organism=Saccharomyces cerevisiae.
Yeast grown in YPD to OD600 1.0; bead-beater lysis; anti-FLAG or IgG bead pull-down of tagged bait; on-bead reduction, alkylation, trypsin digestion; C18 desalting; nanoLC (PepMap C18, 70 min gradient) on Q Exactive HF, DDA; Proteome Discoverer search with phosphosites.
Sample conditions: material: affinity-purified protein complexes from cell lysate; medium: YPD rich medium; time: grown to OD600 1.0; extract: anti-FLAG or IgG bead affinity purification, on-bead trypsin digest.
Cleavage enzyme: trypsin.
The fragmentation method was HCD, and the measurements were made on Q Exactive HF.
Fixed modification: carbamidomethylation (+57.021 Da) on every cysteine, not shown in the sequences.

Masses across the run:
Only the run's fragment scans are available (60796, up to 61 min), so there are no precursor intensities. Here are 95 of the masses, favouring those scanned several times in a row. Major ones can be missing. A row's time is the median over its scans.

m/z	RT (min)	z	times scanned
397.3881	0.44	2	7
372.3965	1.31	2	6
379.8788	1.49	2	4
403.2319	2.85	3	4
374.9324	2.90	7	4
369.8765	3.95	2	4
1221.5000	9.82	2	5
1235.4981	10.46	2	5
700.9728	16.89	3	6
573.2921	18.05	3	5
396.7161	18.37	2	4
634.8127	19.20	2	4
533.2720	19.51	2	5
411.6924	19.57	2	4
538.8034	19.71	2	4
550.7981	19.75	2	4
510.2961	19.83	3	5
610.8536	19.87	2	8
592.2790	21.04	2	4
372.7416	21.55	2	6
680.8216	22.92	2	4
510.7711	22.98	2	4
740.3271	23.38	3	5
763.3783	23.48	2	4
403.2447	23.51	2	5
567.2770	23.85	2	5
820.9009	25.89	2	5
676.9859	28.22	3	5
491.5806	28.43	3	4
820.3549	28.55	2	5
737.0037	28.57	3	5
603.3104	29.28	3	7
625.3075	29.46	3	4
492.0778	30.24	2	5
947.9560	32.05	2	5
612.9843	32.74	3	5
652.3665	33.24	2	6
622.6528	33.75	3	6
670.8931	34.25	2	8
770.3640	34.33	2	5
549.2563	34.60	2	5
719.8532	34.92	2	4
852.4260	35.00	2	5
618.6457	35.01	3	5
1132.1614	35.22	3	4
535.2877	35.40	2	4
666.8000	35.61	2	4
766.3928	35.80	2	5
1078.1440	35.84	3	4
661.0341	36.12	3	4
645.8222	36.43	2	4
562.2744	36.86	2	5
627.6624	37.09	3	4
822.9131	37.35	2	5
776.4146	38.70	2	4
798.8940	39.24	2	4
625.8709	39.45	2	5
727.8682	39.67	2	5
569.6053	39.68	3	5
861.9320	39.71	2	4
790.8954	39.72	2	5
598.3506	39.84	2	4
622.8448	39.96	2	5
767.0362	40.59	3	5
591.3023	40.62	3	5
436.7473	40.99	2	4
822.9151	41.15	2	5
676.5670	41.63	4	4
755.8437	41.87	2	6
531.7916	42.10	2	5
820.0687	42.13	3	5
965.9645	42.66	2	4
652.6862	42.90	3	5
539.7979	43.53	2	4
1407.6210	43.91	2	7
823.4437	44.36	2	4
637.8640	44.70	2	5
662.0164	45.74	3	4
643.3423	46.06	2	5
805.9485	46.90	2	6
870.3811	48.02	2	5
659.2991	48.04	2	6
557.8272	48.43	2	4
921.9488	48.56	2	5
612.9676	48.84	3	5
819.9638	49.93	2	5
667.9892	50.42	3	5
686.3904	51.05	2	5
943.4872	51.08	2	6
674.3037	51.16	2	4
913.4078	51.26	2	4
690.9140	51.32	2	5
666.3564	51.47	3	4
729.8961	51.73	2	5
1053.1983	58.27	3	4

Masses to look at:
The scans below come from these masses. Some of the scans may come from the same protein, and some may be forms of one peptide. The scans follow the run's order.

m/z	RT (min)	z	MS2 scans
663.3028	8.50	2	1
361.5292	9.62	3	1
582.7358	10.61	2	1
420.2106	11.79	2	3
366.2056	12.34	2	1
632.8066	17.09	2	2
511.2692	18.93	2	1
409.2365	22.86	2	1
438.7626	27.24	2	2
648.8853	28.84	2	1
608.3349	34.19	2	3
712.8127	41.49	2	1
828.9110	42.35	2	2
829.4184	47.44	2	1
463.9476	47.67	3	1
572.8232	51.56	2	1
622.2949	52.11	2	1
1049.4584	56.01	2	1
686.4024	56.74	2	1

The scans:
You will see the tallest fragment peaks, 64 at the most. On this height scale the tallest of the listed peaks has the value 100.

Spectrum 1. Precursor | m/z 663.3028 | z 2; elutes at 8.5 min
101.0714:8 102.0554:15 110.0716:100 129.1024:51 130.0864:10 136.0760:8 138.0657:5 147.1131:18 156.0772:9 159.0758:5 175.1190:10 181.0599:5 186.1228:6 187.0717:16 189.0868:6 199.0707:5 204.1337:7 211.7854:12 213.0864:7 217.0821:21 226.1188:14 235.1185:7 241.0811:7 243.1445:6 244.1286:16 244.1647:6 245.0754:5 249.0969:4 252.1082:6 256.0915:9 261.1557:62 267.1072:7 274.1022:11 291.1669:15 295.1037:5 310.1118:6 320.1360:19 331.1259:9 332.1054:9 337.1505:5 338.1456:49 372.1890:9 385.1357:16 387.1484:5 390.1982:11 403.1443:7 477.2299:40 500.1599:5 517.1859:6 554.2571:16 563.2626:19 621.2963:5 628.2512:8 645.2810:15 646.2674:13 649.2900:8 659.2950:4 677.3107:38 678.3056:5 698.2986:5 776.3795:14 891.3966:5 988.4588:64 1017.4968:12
Proposed peptides:
- AEHPDVPSSDSGK	firm
Protein: Biotin--protein ligase (BPL1, P48445)
Identified fragments: imm. E 102.0554 | imm. H 110.0716 | y1-H2O 129.1024 | y1-NH3 130.0864 | y1 147.1131 | y2-H2O 186.1228 | y2 204.1337 | internal PD 213.0864 | internal HP 235.1185 | internal EH-H2O 249.0969 | internal EH 267.1072 | y3 291.1669 | b3-H2O 320.1360 | b3 338.1456 | internal PSSD 387.1484 | y11-H2O++ 554.2571 | y11++ 563.2626 | a6 621.2963 | b6 649.2900 | y7-H2O 659.2950 | y7 677.3107 | y8 776.3795 | y10 988.4588

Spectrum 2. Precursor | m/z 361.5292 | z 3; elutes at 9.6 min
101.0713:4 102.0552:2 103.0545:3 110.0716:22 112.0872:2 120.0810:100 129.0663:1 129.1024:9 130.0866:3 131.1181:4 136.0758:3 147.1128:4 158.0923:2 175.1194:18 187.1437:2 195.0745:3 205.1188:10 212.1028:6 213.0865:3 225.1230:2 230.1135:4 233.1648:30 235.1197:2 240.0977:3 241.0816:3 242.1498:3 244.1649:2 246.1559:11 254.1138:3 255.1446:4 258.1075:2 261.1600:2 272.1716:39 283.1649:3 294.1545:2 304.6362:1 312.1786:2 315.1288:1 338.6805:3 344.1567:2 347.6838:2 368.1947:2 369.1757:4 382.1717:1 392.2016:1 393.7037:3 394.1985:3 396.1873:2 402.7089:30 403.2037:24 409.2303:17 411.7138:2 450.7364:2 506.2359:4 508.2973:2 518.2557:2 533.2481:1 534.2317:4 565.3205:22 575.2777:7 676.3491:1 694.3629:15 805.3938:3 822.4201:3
Proposed peptides:
- FIQEGVHPR	firm
Protein: T-complex protein 1 subunit zeta (CCT6, P39079)
Identified fragments: imm. Q 101.0713 | imm. E 102.0552 | imm. H 110.0716 | imm. R-NH3 112.0872 | imm. F 120.0810 | y1-NH3 158.0923 | y1 175.1194 | y3++ 205.1188 | internal QE-CO 230.1135 | a2 233.1648 | internal HP 235.1197 | internal QE-H2O 240.0977 | internal IQ 242.1498 | y2-NH3 255.1446 | internal QE 258.1075 | b2 261.1600 | y2 272.1716 | y5++ 283.1649 | internal GVH 294.1545 | internal QEG 315.1288 | y6-H2O++ 338.6805 | y6++ 347.6838 | y3-NH3 392.2016 | y7-H2O++ 402.7089 | y7-NH3++ 403.2037 | y3 409.2303 | y7++ 411.7138 | y4 508.2973 | b4 518.2557 | y5 565.3205 | b5 575.2777 | y6-H2O 676.3491 | y6 694.3629 | y7-NH3 805.3938 | y7 822.4201

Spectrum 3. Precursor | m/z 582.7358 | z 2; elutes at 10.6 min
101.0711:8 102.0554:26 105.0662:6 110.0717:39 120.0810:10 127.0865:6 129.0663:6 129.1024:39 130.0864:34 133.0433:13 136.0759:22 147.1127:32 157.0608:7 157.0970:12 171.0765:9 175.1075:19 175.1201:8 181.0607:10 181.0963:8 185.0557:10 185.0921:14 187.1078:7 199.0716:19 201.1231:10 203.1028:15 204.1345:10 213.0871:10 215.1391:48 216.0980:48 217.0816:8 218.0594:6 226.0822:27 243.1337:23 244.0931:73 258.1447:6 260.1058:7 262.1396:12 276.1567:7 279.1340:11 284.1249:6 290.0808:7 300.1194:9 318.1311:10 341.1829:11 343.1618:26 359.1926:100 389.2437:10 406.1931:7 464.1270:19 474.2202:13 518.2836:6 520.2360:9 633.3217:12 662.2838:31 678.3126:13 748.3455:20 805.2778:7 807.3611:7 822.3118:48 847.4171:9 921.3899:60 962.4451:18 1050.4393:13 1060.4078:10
Proposed peptides:
- NEVCGMDPDK	firm
Protein: T-complex protein 1 subunit zeta (CCT6, P39079)
Identified fragments: imm. E 102.0554 | y1-H2O 129.1024 | y1-NH3 130.0864 | imm. C(cam) 133.0433 | y1 147.1127 | internal DP-CO 185.0921 | internal DP 213.0871 | a2 216.0980 | internal CG 218.0594 | b2-H2O 226.0822 | b2 244.0931 | internal VC 260.1058 | y2 262.1396 | y3-H2O 341.1829 | b3 343.1618 | y3 359.1926 | internal CGMD 464.1270 | y4 474.2202 | y6 662.2838 | y7-NH3 805.2778 | y7 822.3118 | y8 921.3899

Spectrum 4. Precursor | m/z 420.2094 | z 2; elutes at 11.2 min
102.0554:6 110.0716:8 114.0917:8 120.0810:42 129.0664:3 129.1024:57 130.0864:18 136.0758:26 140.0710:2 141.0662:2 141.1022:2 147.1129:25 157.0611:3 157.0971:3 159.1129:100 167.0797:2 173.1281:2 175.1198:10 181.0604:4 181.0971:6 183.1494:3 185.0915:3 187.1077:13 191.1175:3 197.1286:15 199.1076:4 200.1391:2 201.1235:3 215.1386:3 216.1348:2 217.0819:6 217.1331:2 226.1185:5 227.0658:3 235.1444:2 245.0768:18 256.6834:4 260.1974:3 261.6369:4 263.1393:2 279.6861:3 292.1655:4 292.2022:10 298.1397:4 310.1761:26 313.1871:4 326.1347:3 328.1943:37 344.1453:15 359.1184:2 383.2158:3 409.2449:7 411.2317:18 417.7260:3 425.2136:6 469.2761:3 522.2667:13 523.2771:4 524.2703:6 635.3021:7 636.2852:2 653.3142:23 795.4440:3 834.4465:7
Proposed peptides:
- SVEDVYK	firm
Protein: Uridylate kinase (URA6, P15700)
Identified fragments: imm. E 102.0554 | y1-H2O 129.1024 | y1-NH3 130.0864 | imm. Y 136.0758 | y1 147.1129 | a2 159.1129 | b2 187.1077 | internal ED-CO 217.0819 | internal ED-H2O 227.0658 | internal VY-CO 235.1444 | internal ED 245.0768 | internal VY 263.1393 | y2-H2O 292.1655 | b3-H2O 298.1397 | y2 310.1761 | internal VED-H2O 326.1347 | internal VED 344.1453 | y3 409.2449 | y4 524.2703 | y5-H2O 635.3021 | y5-NH3 636.2852 | y5 653.3142

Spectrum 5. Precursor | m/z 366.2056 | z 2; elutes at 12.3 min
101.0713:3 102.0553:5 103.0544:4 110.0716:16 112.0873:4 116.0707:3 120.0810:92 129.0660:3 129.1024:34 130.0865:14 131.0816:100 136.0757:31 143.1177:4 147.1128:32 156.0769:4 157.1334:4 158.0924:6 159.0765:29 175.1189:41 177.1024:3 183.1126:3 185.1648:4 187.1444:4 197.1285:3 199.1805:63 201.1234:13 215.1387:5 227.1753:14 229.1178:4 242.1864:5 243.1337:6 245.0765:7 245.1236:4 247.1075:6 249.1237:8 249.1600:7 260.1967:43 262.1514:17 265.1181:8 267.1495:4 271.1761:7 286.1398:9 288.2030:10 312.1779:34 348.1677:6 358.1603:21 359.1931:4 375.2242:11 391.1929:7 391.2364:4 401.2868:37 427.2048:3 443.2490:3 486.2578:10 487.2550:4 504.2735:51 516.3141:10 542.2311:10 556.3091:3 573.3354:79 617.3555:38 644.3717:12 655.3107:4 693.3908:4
Proposed peptides:
- SAGDLLR	firm
Protein: Uridylate kinase (URA6, P15700)
Identified fragments: imm. R-NH3 112.0873 | a2 131.0816 | y1-NH3 158.0924 | b2 159.0765 | y1 175.1189 | y2-NH3 271.1761 | internal GDL 286.1398 | y2 288.2030 | y3 401.2868 | y4 516.3141 | y5-NH3 556.3091 | y5 573.3354 | y6 644.3717

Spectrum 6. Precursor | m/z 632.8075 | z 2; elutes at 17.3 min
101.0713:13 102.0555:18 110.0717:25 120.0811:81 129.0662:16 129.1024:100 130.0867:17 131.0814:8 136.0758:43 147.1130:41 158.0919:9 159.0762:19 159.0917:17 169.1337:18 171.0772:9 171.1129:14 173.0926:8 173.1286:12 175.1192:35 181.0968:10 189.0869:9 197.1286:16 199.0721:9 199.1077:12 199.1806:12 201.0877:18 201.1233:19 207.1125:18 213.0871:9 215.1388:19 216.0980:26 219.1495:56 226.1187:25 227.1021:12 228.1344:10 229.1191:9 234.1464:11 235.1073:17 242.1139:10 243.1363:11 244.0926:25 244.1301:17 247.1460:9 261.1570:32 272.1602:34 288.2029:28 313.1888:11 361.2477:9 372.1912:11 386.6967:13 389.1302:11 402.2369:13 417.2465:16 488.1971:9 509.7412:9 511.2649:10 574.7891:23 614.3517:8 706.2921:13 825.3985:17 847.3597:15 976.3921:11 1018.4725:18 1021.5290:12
Proposed peptides:
- ENPVYEDIASK	tentative
Protein: Uncharacterized protein YMR196W (YMR196W, Q04336), if the peptide is right
Identified fragments: a1 102.0555 | y1-H2O 129.1024 | y1-NH3 130.0867 | imm. Y 136.0758 | y1 147.1130 | a2 216.0980 | y2 234.1464 | b2 244.0926 | y9++ 511.2649 | y7 825.3985 | b7 847.3597 | y9 1021.5290

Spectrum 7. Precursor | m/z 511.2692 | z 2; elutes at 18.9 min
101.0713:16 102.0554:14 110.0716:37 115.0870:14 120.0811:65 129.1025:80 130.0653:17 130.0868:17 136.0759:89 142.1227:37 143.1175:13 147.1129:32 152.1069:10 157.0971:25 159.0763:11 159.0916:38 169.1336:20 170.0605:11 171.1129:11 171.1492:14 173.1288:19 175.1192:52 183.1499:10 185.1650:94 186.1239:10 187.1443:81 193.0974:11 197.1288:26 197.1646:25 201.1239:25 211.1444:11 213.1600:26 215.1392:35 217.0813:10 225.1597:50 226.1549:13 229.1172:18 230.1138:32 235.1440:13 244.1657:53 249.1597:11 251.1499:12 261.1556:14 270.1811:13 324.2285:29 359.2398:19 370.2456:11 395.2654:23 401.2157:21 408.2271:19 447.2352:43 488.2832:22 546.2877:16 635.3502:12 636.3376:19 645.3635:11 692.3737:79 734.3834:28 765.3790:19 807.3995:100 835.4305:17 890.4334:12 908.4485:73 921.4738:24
Proposed peptides:
- ITDGFEIAR	firm
Protein: T-complex protein 1 subunit zeta (CCT6, P39079)
Identified fragments: imm. E 102.0554 | imm. F 120.0811 | y1 175.1192 | a2 187.1443 | b2-H2O 197.1288 | b2 215.1392 | y3 359.2398 | y4 488.2832 | y5 635.3502 | y6 692.3737 | y7 807.3995 | y8-H2O 890.4334 | y8 908.4485

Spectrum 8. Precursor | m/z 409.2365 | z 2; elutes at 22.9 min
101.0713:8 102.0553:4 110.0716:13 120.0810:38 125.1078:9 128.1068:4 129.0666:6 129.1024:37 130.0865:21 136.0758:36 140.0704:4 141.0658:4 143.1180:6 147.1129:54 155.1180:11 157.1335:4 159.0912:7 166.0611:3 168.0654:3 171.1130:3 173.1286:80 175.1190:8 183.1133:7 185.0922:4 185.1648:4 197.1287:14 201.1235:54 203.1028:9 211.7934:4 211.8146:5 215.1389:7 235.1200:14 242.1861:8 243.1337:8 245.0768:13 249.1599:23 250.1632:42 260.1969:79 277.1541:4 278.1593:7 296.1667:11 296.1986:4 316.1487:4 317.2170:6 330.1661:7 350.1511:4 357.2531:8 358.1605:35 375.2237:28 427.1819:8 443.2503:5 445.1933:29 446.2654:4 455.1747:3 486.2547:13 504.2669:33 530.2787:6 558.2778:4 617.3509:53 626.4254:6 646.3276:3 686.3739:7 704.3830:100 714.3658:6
Proposed peptides:
- ISEDLIK	good
Protein: Protein FMP27, mitochondrial (FMP27, Q06179)
Identified fragments: imm. E 102.0553 | y1-H2O 129.1024 | y1-NH3 130.0865 | y1 147.1129 | a2 173.1286 | b2-H2O 183.1133 | b2 201.1235 | y2-H2O 242.1861 | internal ED 245.0768 | y2 260.1969 | b3 330.1661 | internal EDL 358.1605 | b4-H2O 427.1819 | b4 445.1933 | a5 530.2787 | b5 558.2778 | y5 617.3509 | y6-H2O 686.3739 | y6 704.3830

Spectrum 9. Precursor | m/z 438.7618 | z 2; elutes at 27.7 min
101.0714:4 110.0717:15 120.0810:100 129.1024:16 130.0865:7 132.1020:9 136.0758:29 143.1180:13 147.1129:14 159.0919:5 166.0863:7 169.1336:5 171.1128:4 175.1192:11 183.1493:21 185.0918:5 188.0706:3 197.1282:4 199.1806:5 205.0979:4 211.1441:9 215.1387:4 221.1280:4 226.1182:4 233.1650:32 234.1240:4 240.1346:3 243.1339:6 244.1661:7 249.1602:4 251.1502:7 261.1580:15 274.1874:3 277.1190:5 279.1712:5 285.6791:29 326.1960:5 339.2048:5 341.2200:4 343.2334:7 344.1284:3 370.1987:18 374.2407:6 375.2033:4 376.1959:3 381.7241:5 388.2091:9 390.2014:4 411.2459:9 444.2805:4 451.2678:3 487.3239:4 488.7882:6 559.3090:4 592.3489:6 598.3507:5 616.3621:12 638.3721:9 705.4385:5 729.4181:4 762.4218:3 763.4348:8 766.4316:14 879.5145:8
Proposed peptides:
- IFEILNK	firm
Protein: V-type proton ATPase subunit a, vacuolar isoform (VPH1, P32563)
Identified fragments: imm. F 120.0810 | y1-H2O 129.1024 | y1-NH3 130.0865 | y1 147.1129 | a2 233.1650 | y4++ 244.1661 | b2 261.1580 | internal ILN 341.2200 | y3 374.2407 | b3 390.2014 | y4 487.3239 | b5-H2O 598.3507 | b5 616.3621 | y6 763.4348

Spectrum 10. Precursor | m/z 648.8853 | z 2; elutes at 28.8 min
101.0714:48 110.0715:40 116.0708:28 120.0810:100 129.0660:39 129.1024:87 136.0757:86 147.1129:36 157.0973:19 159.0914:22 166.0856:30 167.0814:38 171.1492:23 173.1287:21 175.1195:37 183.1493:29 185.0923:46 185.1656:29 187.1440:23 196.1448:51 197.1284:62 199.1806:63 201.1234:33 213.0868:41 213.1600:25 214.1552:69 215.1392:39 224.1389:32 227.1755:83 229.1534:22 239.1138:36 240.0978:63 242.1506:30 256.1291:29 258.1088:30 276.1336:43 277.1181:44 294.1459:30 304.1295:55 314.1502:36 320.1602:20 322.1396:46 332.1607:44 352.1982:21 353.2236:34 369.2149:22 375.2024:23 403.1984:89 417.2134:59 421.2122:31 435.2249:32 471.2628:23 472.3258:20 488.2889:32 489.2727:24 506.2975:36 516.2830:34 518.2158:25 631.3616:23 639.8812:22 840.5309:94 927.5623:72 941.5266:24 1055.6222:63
Proposed peptides:
- QIQSPTAVLIAR	good
Protein: T-complex protein 1 subunit zeta (CCT6, P39079)
Identified fragments: a1 101.0714 | y1 175.1195 | a2 214.1552 | b2-H2O 224.1389 | b2 242.1506 | b3-H2O 352.1982 | y4 472.3258 | parent-H2O++ 639.8812 | y8 840.5309 | y9 927.5623 | y10 1055.6222

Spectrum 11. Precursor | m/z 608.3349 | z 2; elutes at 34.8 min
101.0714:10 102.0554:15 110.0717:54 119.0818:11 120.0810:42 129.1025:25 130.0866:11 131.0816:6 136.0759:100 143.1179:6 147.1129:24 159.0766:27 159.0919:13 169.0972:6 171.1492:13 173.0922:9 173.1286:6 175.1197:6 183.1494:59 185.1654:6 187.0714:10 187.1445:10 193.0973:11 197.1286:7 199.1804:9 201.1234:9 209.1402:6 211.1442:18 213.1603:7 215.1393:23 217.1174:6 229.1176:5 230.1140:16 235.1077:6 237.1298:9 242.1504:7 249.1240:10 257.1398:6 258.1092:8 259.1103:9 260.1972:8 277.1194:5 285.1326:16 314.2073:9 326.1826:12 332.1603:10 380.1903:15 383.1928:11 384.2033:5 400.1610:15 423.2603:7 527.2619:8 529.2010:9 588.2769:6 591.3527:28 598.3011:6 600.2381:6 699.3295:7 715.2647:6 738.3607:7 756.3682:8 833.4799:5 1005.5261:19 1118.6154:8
Proposed peptides:
- PLGDIEPAYLK	firm
Protein: Biotin--protein ligase (BPL1, P48445)
Identified fragments: imm. E 102.0554 | y1-H2O 129.1025 | y1-NH3 130.0866 | imm. Y 136.0759 | y1 147.1129 | a2 183.1494 | b2 211.1442 | y2 260.1972 | internal PAY 332.1603 | b4 383.1928 | y3 423.2603 | y5 591.3527 | y7 833.4799 | y9 1005.5261 | y10 1118.6154

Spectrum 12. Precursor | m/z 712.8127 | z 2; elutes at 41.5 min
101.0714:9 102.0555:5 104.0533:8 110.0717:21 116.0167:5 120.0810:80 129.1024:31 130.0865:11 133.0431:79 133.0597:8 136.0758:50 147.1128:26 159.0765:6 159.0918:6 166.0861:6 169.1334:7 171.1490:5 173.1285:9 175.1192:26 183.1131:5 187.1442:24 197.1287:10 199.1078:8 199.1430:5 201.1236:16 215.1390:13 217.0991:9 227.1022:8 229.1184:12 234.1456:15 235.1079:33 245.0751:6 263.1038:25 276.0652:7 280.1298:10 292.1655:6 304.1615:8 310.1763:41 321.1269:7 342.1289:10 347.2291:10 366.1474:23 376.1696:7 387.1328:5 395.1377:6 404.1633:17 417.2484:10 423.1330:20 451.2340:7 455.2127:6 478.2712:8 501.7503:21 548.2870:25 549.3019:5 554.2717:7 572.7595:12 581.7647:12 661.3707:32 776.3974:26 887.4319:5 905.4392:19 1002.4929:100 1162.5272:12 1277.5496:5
Proposed peptides:
- FDCPEDIMLER	firm
Protein: Uridylate kinase (URA6, P15700)
Identified fragments: imm. E 102.0555 | imm. M 104.0533 | imm. F 120.0810 | imm. C(cam) 133.0431 | y1 175.1192 | internal PE-CO 199.1078 | internal DI-CO 201.1236 | internal PE 227.1022 | internal DI 229.1184 | a2 235.1079 | internal ED 245.0751 | b2 263.1038 | internal DC 276.0652 | y2 304.1615 | internal PED 342.1289 | internal CPE 387.1328 | a3 395.1377 | y3 417.2484 | b3 423.1330 | internal PEDI 455.2127 | y8++ 501.7503 | y4 548.2870 | y9-H2O++ 572.7595 | y9++ 581.7647 | y5 661.3707 | y6 776.3974 | y7-H2O 887.4319 | y7 905.4392 | y8 1002.4929 | y9 1162.5272 | y10 1277.5496

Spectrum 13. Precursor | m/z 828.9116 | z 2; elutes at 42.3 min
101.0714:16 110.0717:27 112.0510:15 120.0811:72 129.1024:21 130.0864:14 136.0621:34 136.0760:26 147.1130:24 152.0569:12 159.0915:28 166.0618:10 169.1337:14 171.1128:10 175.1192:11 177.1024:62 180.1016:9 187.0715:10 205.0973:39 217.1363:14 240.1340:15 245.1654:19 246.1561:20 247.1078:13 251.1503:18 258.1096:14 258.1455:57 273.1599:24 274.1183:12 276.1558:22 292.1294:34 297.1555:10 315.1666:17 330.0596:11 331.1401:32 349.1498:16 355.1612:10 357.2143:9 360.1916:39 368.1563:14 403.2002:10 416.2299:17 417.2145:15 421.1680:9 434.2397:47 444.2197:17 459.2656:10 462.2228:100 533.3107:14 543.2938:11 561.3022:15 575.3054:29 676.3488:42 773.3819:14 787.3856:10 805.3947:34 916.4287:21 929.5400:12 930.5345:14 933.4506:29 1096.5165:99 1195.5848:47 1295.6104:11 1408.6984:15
Proposed peptides:
- GFSGLVYQETIGEEK	firm
Protein: T-complex protein 1 subunit zeta (CCT6, P39079)
Identified fragments: imm. Q 101.0714 | imm. F 120.0811 | y1-H2O 129.1024 | y1-NH3 130.0864 | imm. Y 136.0760 | y1 147.1130 | internal GL 171.1128 | a2 177.1024 | internal GE 187.0715 | b2 205.0973 | internal QE 258.1096 | y2-H2O 258.1455 | b3-H2O 274.1183 | y2 276.1558 | b3 292.1294 | b4-H2O 331.1401 | b4 349.1498 | internal SGLV 357.2143 | y7++ 403.2002 | b5-H2O 444.2197 | y4 462.2228 | a6 533.3107 | b6-H2O 543.2938 | b6 561.3022 | y5 575.3054 | y6 676.3488 | y7-H2O 787.3856 | y7 805.3947 | y8-NH3 916.4287 | y8 933.4506 | y9 1096.5165

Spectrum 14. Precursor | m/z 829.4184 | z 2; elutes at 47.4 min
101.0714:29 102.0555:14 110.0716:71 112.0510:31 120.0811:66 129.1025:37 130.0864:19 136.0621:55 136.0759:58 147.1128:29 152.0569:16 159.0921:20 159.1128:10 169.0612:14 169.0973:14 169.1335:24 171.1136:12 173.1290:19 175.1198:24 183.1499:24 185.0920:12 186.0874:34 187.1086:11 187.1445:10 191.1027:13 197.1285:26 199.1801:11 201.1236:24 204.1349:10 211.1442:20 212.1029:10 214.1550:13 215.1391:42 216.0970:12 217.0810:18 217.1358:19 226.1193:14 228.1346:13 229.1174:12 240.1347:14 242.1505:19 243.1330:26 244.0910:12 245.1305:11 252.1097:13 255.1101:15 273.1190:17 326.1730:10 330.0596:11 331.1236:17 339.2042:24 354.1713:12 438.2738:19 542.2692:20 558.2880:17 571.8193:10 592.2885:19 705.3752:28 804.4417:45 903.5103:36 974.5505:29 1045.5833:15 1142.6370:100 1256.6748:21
Proposed peptides:
- GQSENPAAVVLCTVGR	firm
Protein: Biotin--protein ligase (BPL1, P48445)
Identified fragments: imm. Q 101.0714 | imm. E 102.0555 | b2-NH3 169.0612 | y1 175.1198 | b2 186.0874 | internal PAA 240.1347 | internal AAV 242.1505 | b3-H2O 255.1101 | b3 273.1190 | internal SEN 331.1236 | internal PAAV 339.2042 | internal PAAVV 438.2738 | y11++ 571.8193 | y5 592.2885 | y6 705.3752 | y7 804.4417 | y8 903.5103 | y9 974.5505 | y10 1045.5833 | y11 1142.6370 | y12 1256.6748

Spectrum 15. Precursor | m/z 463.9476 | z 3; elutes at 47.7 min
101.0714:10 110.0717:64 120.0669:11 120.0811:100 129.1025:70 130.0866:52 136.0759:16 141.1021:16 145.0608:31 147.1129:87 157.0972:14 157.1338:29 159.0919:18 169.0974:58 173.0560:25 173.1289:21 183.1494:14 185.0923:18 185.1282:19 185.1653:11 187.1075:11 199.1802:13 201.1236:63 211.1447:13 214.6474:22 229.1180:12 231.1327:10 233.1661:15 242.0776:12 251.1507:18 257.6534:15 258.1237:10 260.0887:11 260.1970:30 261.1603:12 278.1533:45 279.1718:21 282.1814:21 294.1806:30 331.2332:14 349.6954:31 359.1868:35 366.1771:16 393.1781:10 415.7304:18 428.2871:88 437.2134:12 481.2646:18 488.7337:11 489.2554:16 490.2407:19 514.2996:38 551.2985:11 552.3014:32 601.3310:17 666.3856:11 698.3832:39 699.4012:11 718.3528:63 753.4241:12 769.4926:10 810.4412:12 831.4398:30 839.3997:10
Proposed peptides:
- QQLHLDLLPAIK isolated at M+1	good
Protein: Biotin--protein ligase (BPL1, P48445)
Identified fragments: a1 101.0714 | imm. H 110.0717 | y1-H2O 129.1025 | y1-NH3 130.0866 | y1 147.1129 | y4++ 214.6474 | y2 260.1970 | internal LPA 282.1814 | y3 331.2332 | b6-H2O++ 359.1868 | internal HLD 366.1771 | b7-H2O++ 415.7304 | y4 428.2871 | b4-H2O 489.2554 | b4-NH3 490.2407 | b6-NH3 718.3528 | b7-NH3 831.4398

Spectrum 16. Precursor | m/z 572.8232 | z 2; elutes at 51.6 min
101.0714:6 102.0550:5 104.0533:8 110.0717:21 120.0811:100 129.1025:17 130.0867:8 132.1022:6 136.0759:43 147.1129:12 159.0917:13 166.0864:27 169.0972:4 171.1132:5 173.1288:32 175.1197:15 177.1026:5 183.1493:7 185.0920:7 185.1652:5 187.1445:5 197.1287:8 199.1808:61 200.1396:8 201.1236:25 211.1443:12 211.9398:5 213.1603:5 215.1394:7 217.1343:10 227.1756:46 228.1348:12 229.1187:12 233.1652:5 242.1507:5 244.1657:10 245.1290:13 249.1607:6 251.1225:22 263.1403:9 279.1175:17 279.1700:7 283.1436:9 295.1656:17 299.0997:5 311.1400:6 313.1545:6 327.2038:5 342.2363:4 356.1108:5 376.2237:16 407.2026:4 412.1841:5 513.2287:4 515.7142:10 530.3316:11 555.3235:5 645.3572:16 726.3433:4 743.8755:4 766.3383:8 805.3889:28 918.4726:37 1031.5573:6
Proposed peptides:
- LLLCDELLR	firm
Protein: T-complex protein 1 subunit zeta (CCT6, P39079)
Identified fragments: imm. E 102.0550 | y1 175.1197 | a2 199.1808 | b2 227.1756 | y4 530.3316 | y5 645.3572 | b6-H2O 726.3433 | y6 805.3889 | y7 918.4726 | y8 1031.5573

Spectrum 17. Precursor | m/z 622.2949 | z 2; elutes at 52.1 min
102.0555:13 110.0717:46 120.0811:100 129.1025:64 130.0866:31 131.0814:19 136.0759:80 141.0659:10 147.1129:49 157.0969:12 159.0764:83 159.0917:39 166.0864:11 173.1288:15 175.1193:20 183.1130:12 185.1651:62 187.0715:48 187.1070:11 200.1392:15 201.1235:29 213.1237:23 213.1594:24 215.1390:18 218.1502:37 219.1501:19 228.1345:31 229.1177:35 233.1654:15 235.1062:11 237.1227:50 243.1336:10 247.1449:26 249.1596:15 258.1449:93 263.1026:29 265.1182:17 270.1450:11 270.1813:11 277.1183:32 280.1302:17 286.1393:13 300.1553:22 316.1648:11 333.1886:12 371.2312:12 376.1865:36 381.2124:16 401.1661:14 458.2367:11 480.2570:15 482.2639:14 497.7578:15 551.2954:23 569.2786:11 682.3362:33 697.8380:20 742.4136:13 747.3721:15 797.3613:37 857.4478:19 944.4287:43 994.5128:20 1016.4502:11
Proposed peptides:
- GEIFDMAFTGR	firm
Protein: V-type proton ATPase subunit a, vacuolar isoform (VPH1, P32563)
Identified fragments: imm. E 102.0555 | imm. F 120.0811 | a2 159.0764 | y1 175.1193 | b2 187.0715 | b3 300.1553 | y3-NH3 316.1648 | y3 333.1886 | internal IFD 376.1865 | y4 480.2570 | y5 551.2954 | y6 682.3362 | y7 797.3613 | y8 944.4287

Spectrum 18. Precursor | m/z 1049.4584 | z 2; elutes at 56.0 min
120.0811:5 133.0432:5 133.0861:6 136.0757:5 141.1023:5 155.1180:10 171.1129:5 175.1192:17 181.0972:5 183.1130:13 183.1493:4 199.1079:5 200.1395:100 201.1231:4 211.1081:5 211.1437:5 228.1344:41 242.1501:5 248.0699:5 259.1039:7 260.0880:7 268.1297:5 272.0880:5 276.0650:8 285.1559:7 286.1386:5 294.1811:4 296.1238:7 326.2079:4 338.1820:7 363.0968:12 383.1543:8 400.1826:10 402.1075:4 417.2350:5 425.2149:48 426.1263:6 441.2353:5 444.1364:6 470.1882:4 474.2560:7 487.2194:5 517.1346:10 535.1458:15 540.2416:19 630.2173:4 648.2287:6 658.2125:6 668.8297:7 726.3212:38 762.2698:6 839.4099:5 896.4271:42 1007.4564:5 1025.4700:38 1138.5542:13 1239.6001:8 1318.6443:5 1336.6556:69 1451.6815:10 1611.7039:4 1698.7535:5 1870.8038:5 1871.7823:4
Proposed peptides:
- NIGDSCDPTIEGIWDSYR	firm
Protein: T-complex protein 1 subunit zeta (CCT6, P39079)
Identified fragments: imm. C(cam) 133.0432 | imm. Y 136.0757 | internal IG 171.1129 | y1 175.1192 | internal PT-H2O 181.0972 | internal PT 199.1079 | a2 200.1395 | b2-NH3 211.1081 | b2 228.1344 | internal SC 248.0699 | internal GDS 260.0880 | b3-NH3 268.1297 | internal CD 276.0650 | b3 285.1559 | internal IGD 286.1386 | y2 338.1820 | internal DSC 363.0968 | b4-NH3 383.1543 | b4 400.1826 | y3 425.2149 | internal PTIE 441.2353 | b5-NH3 470.1882 | b5 487.2194 | y4 540.2416 | b6-NH3 630.2173 | y11++ 668.8297 | y5 726.3212 | b7 762.2698 | y6 839.4099 | y7 896.4271 | y8-H2O 1007.4564 | y8 1025.4700 | y9 1138.5542 | y10 1239.6001 | y11-H2O 1318.6443 | y11 1336.6556 | y12 1451.6815 | y13 1611.7039 | y14 1698.7535 | y16 1870.8038

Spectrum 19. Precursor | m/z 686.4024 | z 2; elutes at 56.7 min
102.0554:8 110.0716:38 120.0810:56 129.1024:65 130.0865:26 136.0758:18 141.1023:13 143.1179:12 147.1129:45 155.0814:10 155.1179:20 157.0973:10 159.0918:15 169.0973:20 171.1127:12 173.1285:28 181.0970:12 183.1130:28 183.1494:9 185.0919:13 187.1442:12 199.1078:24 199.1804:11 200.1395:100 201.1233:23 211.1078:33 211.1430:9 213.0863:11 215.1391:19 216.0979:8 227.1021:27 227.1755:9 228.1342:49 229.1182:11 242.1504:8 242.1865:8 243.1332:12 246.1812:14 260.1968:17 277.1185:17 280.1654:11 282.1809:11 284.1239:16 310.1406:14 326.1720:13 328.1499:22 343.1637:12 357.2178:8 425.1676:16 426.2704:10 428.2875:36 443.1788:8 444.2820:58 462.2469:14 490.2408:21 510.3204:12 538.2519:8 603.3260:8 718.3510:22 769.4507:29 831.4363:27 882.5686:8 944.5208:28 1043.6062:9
Proposed peptides:
- [-17.0265]-QQLHLDLLPAIK	firm
Protein: Biotin--protein ligase (BPL1, P48445)
Identified fragments: imm. H 110.0716 | y1-H2O 129.1024 | y1-NH3 130.0865 | y1 147.1129 | y2-H2O 242.1865 | y2 260.1968 | internal LPA 282.1809 | y4 428.2875 | a4 462.2469 | b4 490.2408 | y9++ 510.3204 | b5 603.3260 | b6 718.3510 | b7 831.4363 | y8 882.5686 | b8 944.5208

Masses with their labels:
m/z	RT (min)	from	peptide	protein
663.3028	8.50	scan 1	AEHPDVPSSDSGK	BPL1
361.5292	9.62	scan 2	FIQEGVHPR	CCT6
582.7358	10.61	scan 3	NEVCGMDPDK	CCT6
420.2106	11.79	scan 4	SVEDVYK	URA6
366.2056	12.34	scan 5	SAGDLLR	URA6
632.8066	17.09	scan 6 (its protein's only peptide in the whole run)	ENPVYEDIASK (uncertain)	YMR196W, if the peptide is right (rests on one peptide)
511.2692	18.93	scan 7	ITDGFEIAR	CCT6
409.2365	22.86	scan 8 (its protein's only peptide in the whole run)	ISEDLIK	FMP27 (rests on one peptide)
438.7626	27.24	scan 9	IFEILNK	VPH1
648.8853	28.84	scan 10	QIQSPTAVLIAR	CCT6
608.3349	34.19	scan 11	PLGDIEPAYLK	BPL1
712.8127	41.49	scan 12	FDCPEDIMLER	URA6
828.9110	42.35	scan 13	GFSGLVYQETIGEEK	CCT6
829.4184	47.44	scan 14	GQSENPAAVVLCTVGR	BPL1
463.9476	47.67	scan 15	QQLHLDLLPAIK isolated at M+1	BPL1
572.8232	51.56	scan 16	LLLCDELLR	CCT6
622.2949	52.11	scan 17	GEIFDMAFTGR	VPH1
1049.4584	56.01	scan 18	NIGDSCDPTIEGIWDSYR	CCT6
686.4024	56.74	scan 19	[-17.0265]-QQLHLDLLPAIK	BPL1

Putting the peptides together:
- Scans 1, 11, 14, 15 and 19: 4 peptides of Biotin--protein ligase (BPL1, P48445). These scans cover residues 178-206, 519-529 and 575-586 of its 690 residues.
- Scans 2, 3, 7, 10, 13, 16 and 18: 7 peptides of T-complex protein 1 subunit zeta (CCT6, P39079). These scans cover residues 67-78, 108-116, 118-126, 282-291, 349-363, 494-511 and 527-535 of its 546 residues.
- Scans 4, 5 and 12: 3 peptides of Uridylate kinase (URA6, P15700). These scans cover residues 46-52, 128-138 and 188-194 of its 204 residues.
- Scans 9 and 17: 2 peptides of V-type proton ATPase subunit a, vacuolar isoform (VPH1, P32563). These scans cover residues 319-325 and 452-462 of its 840 residues.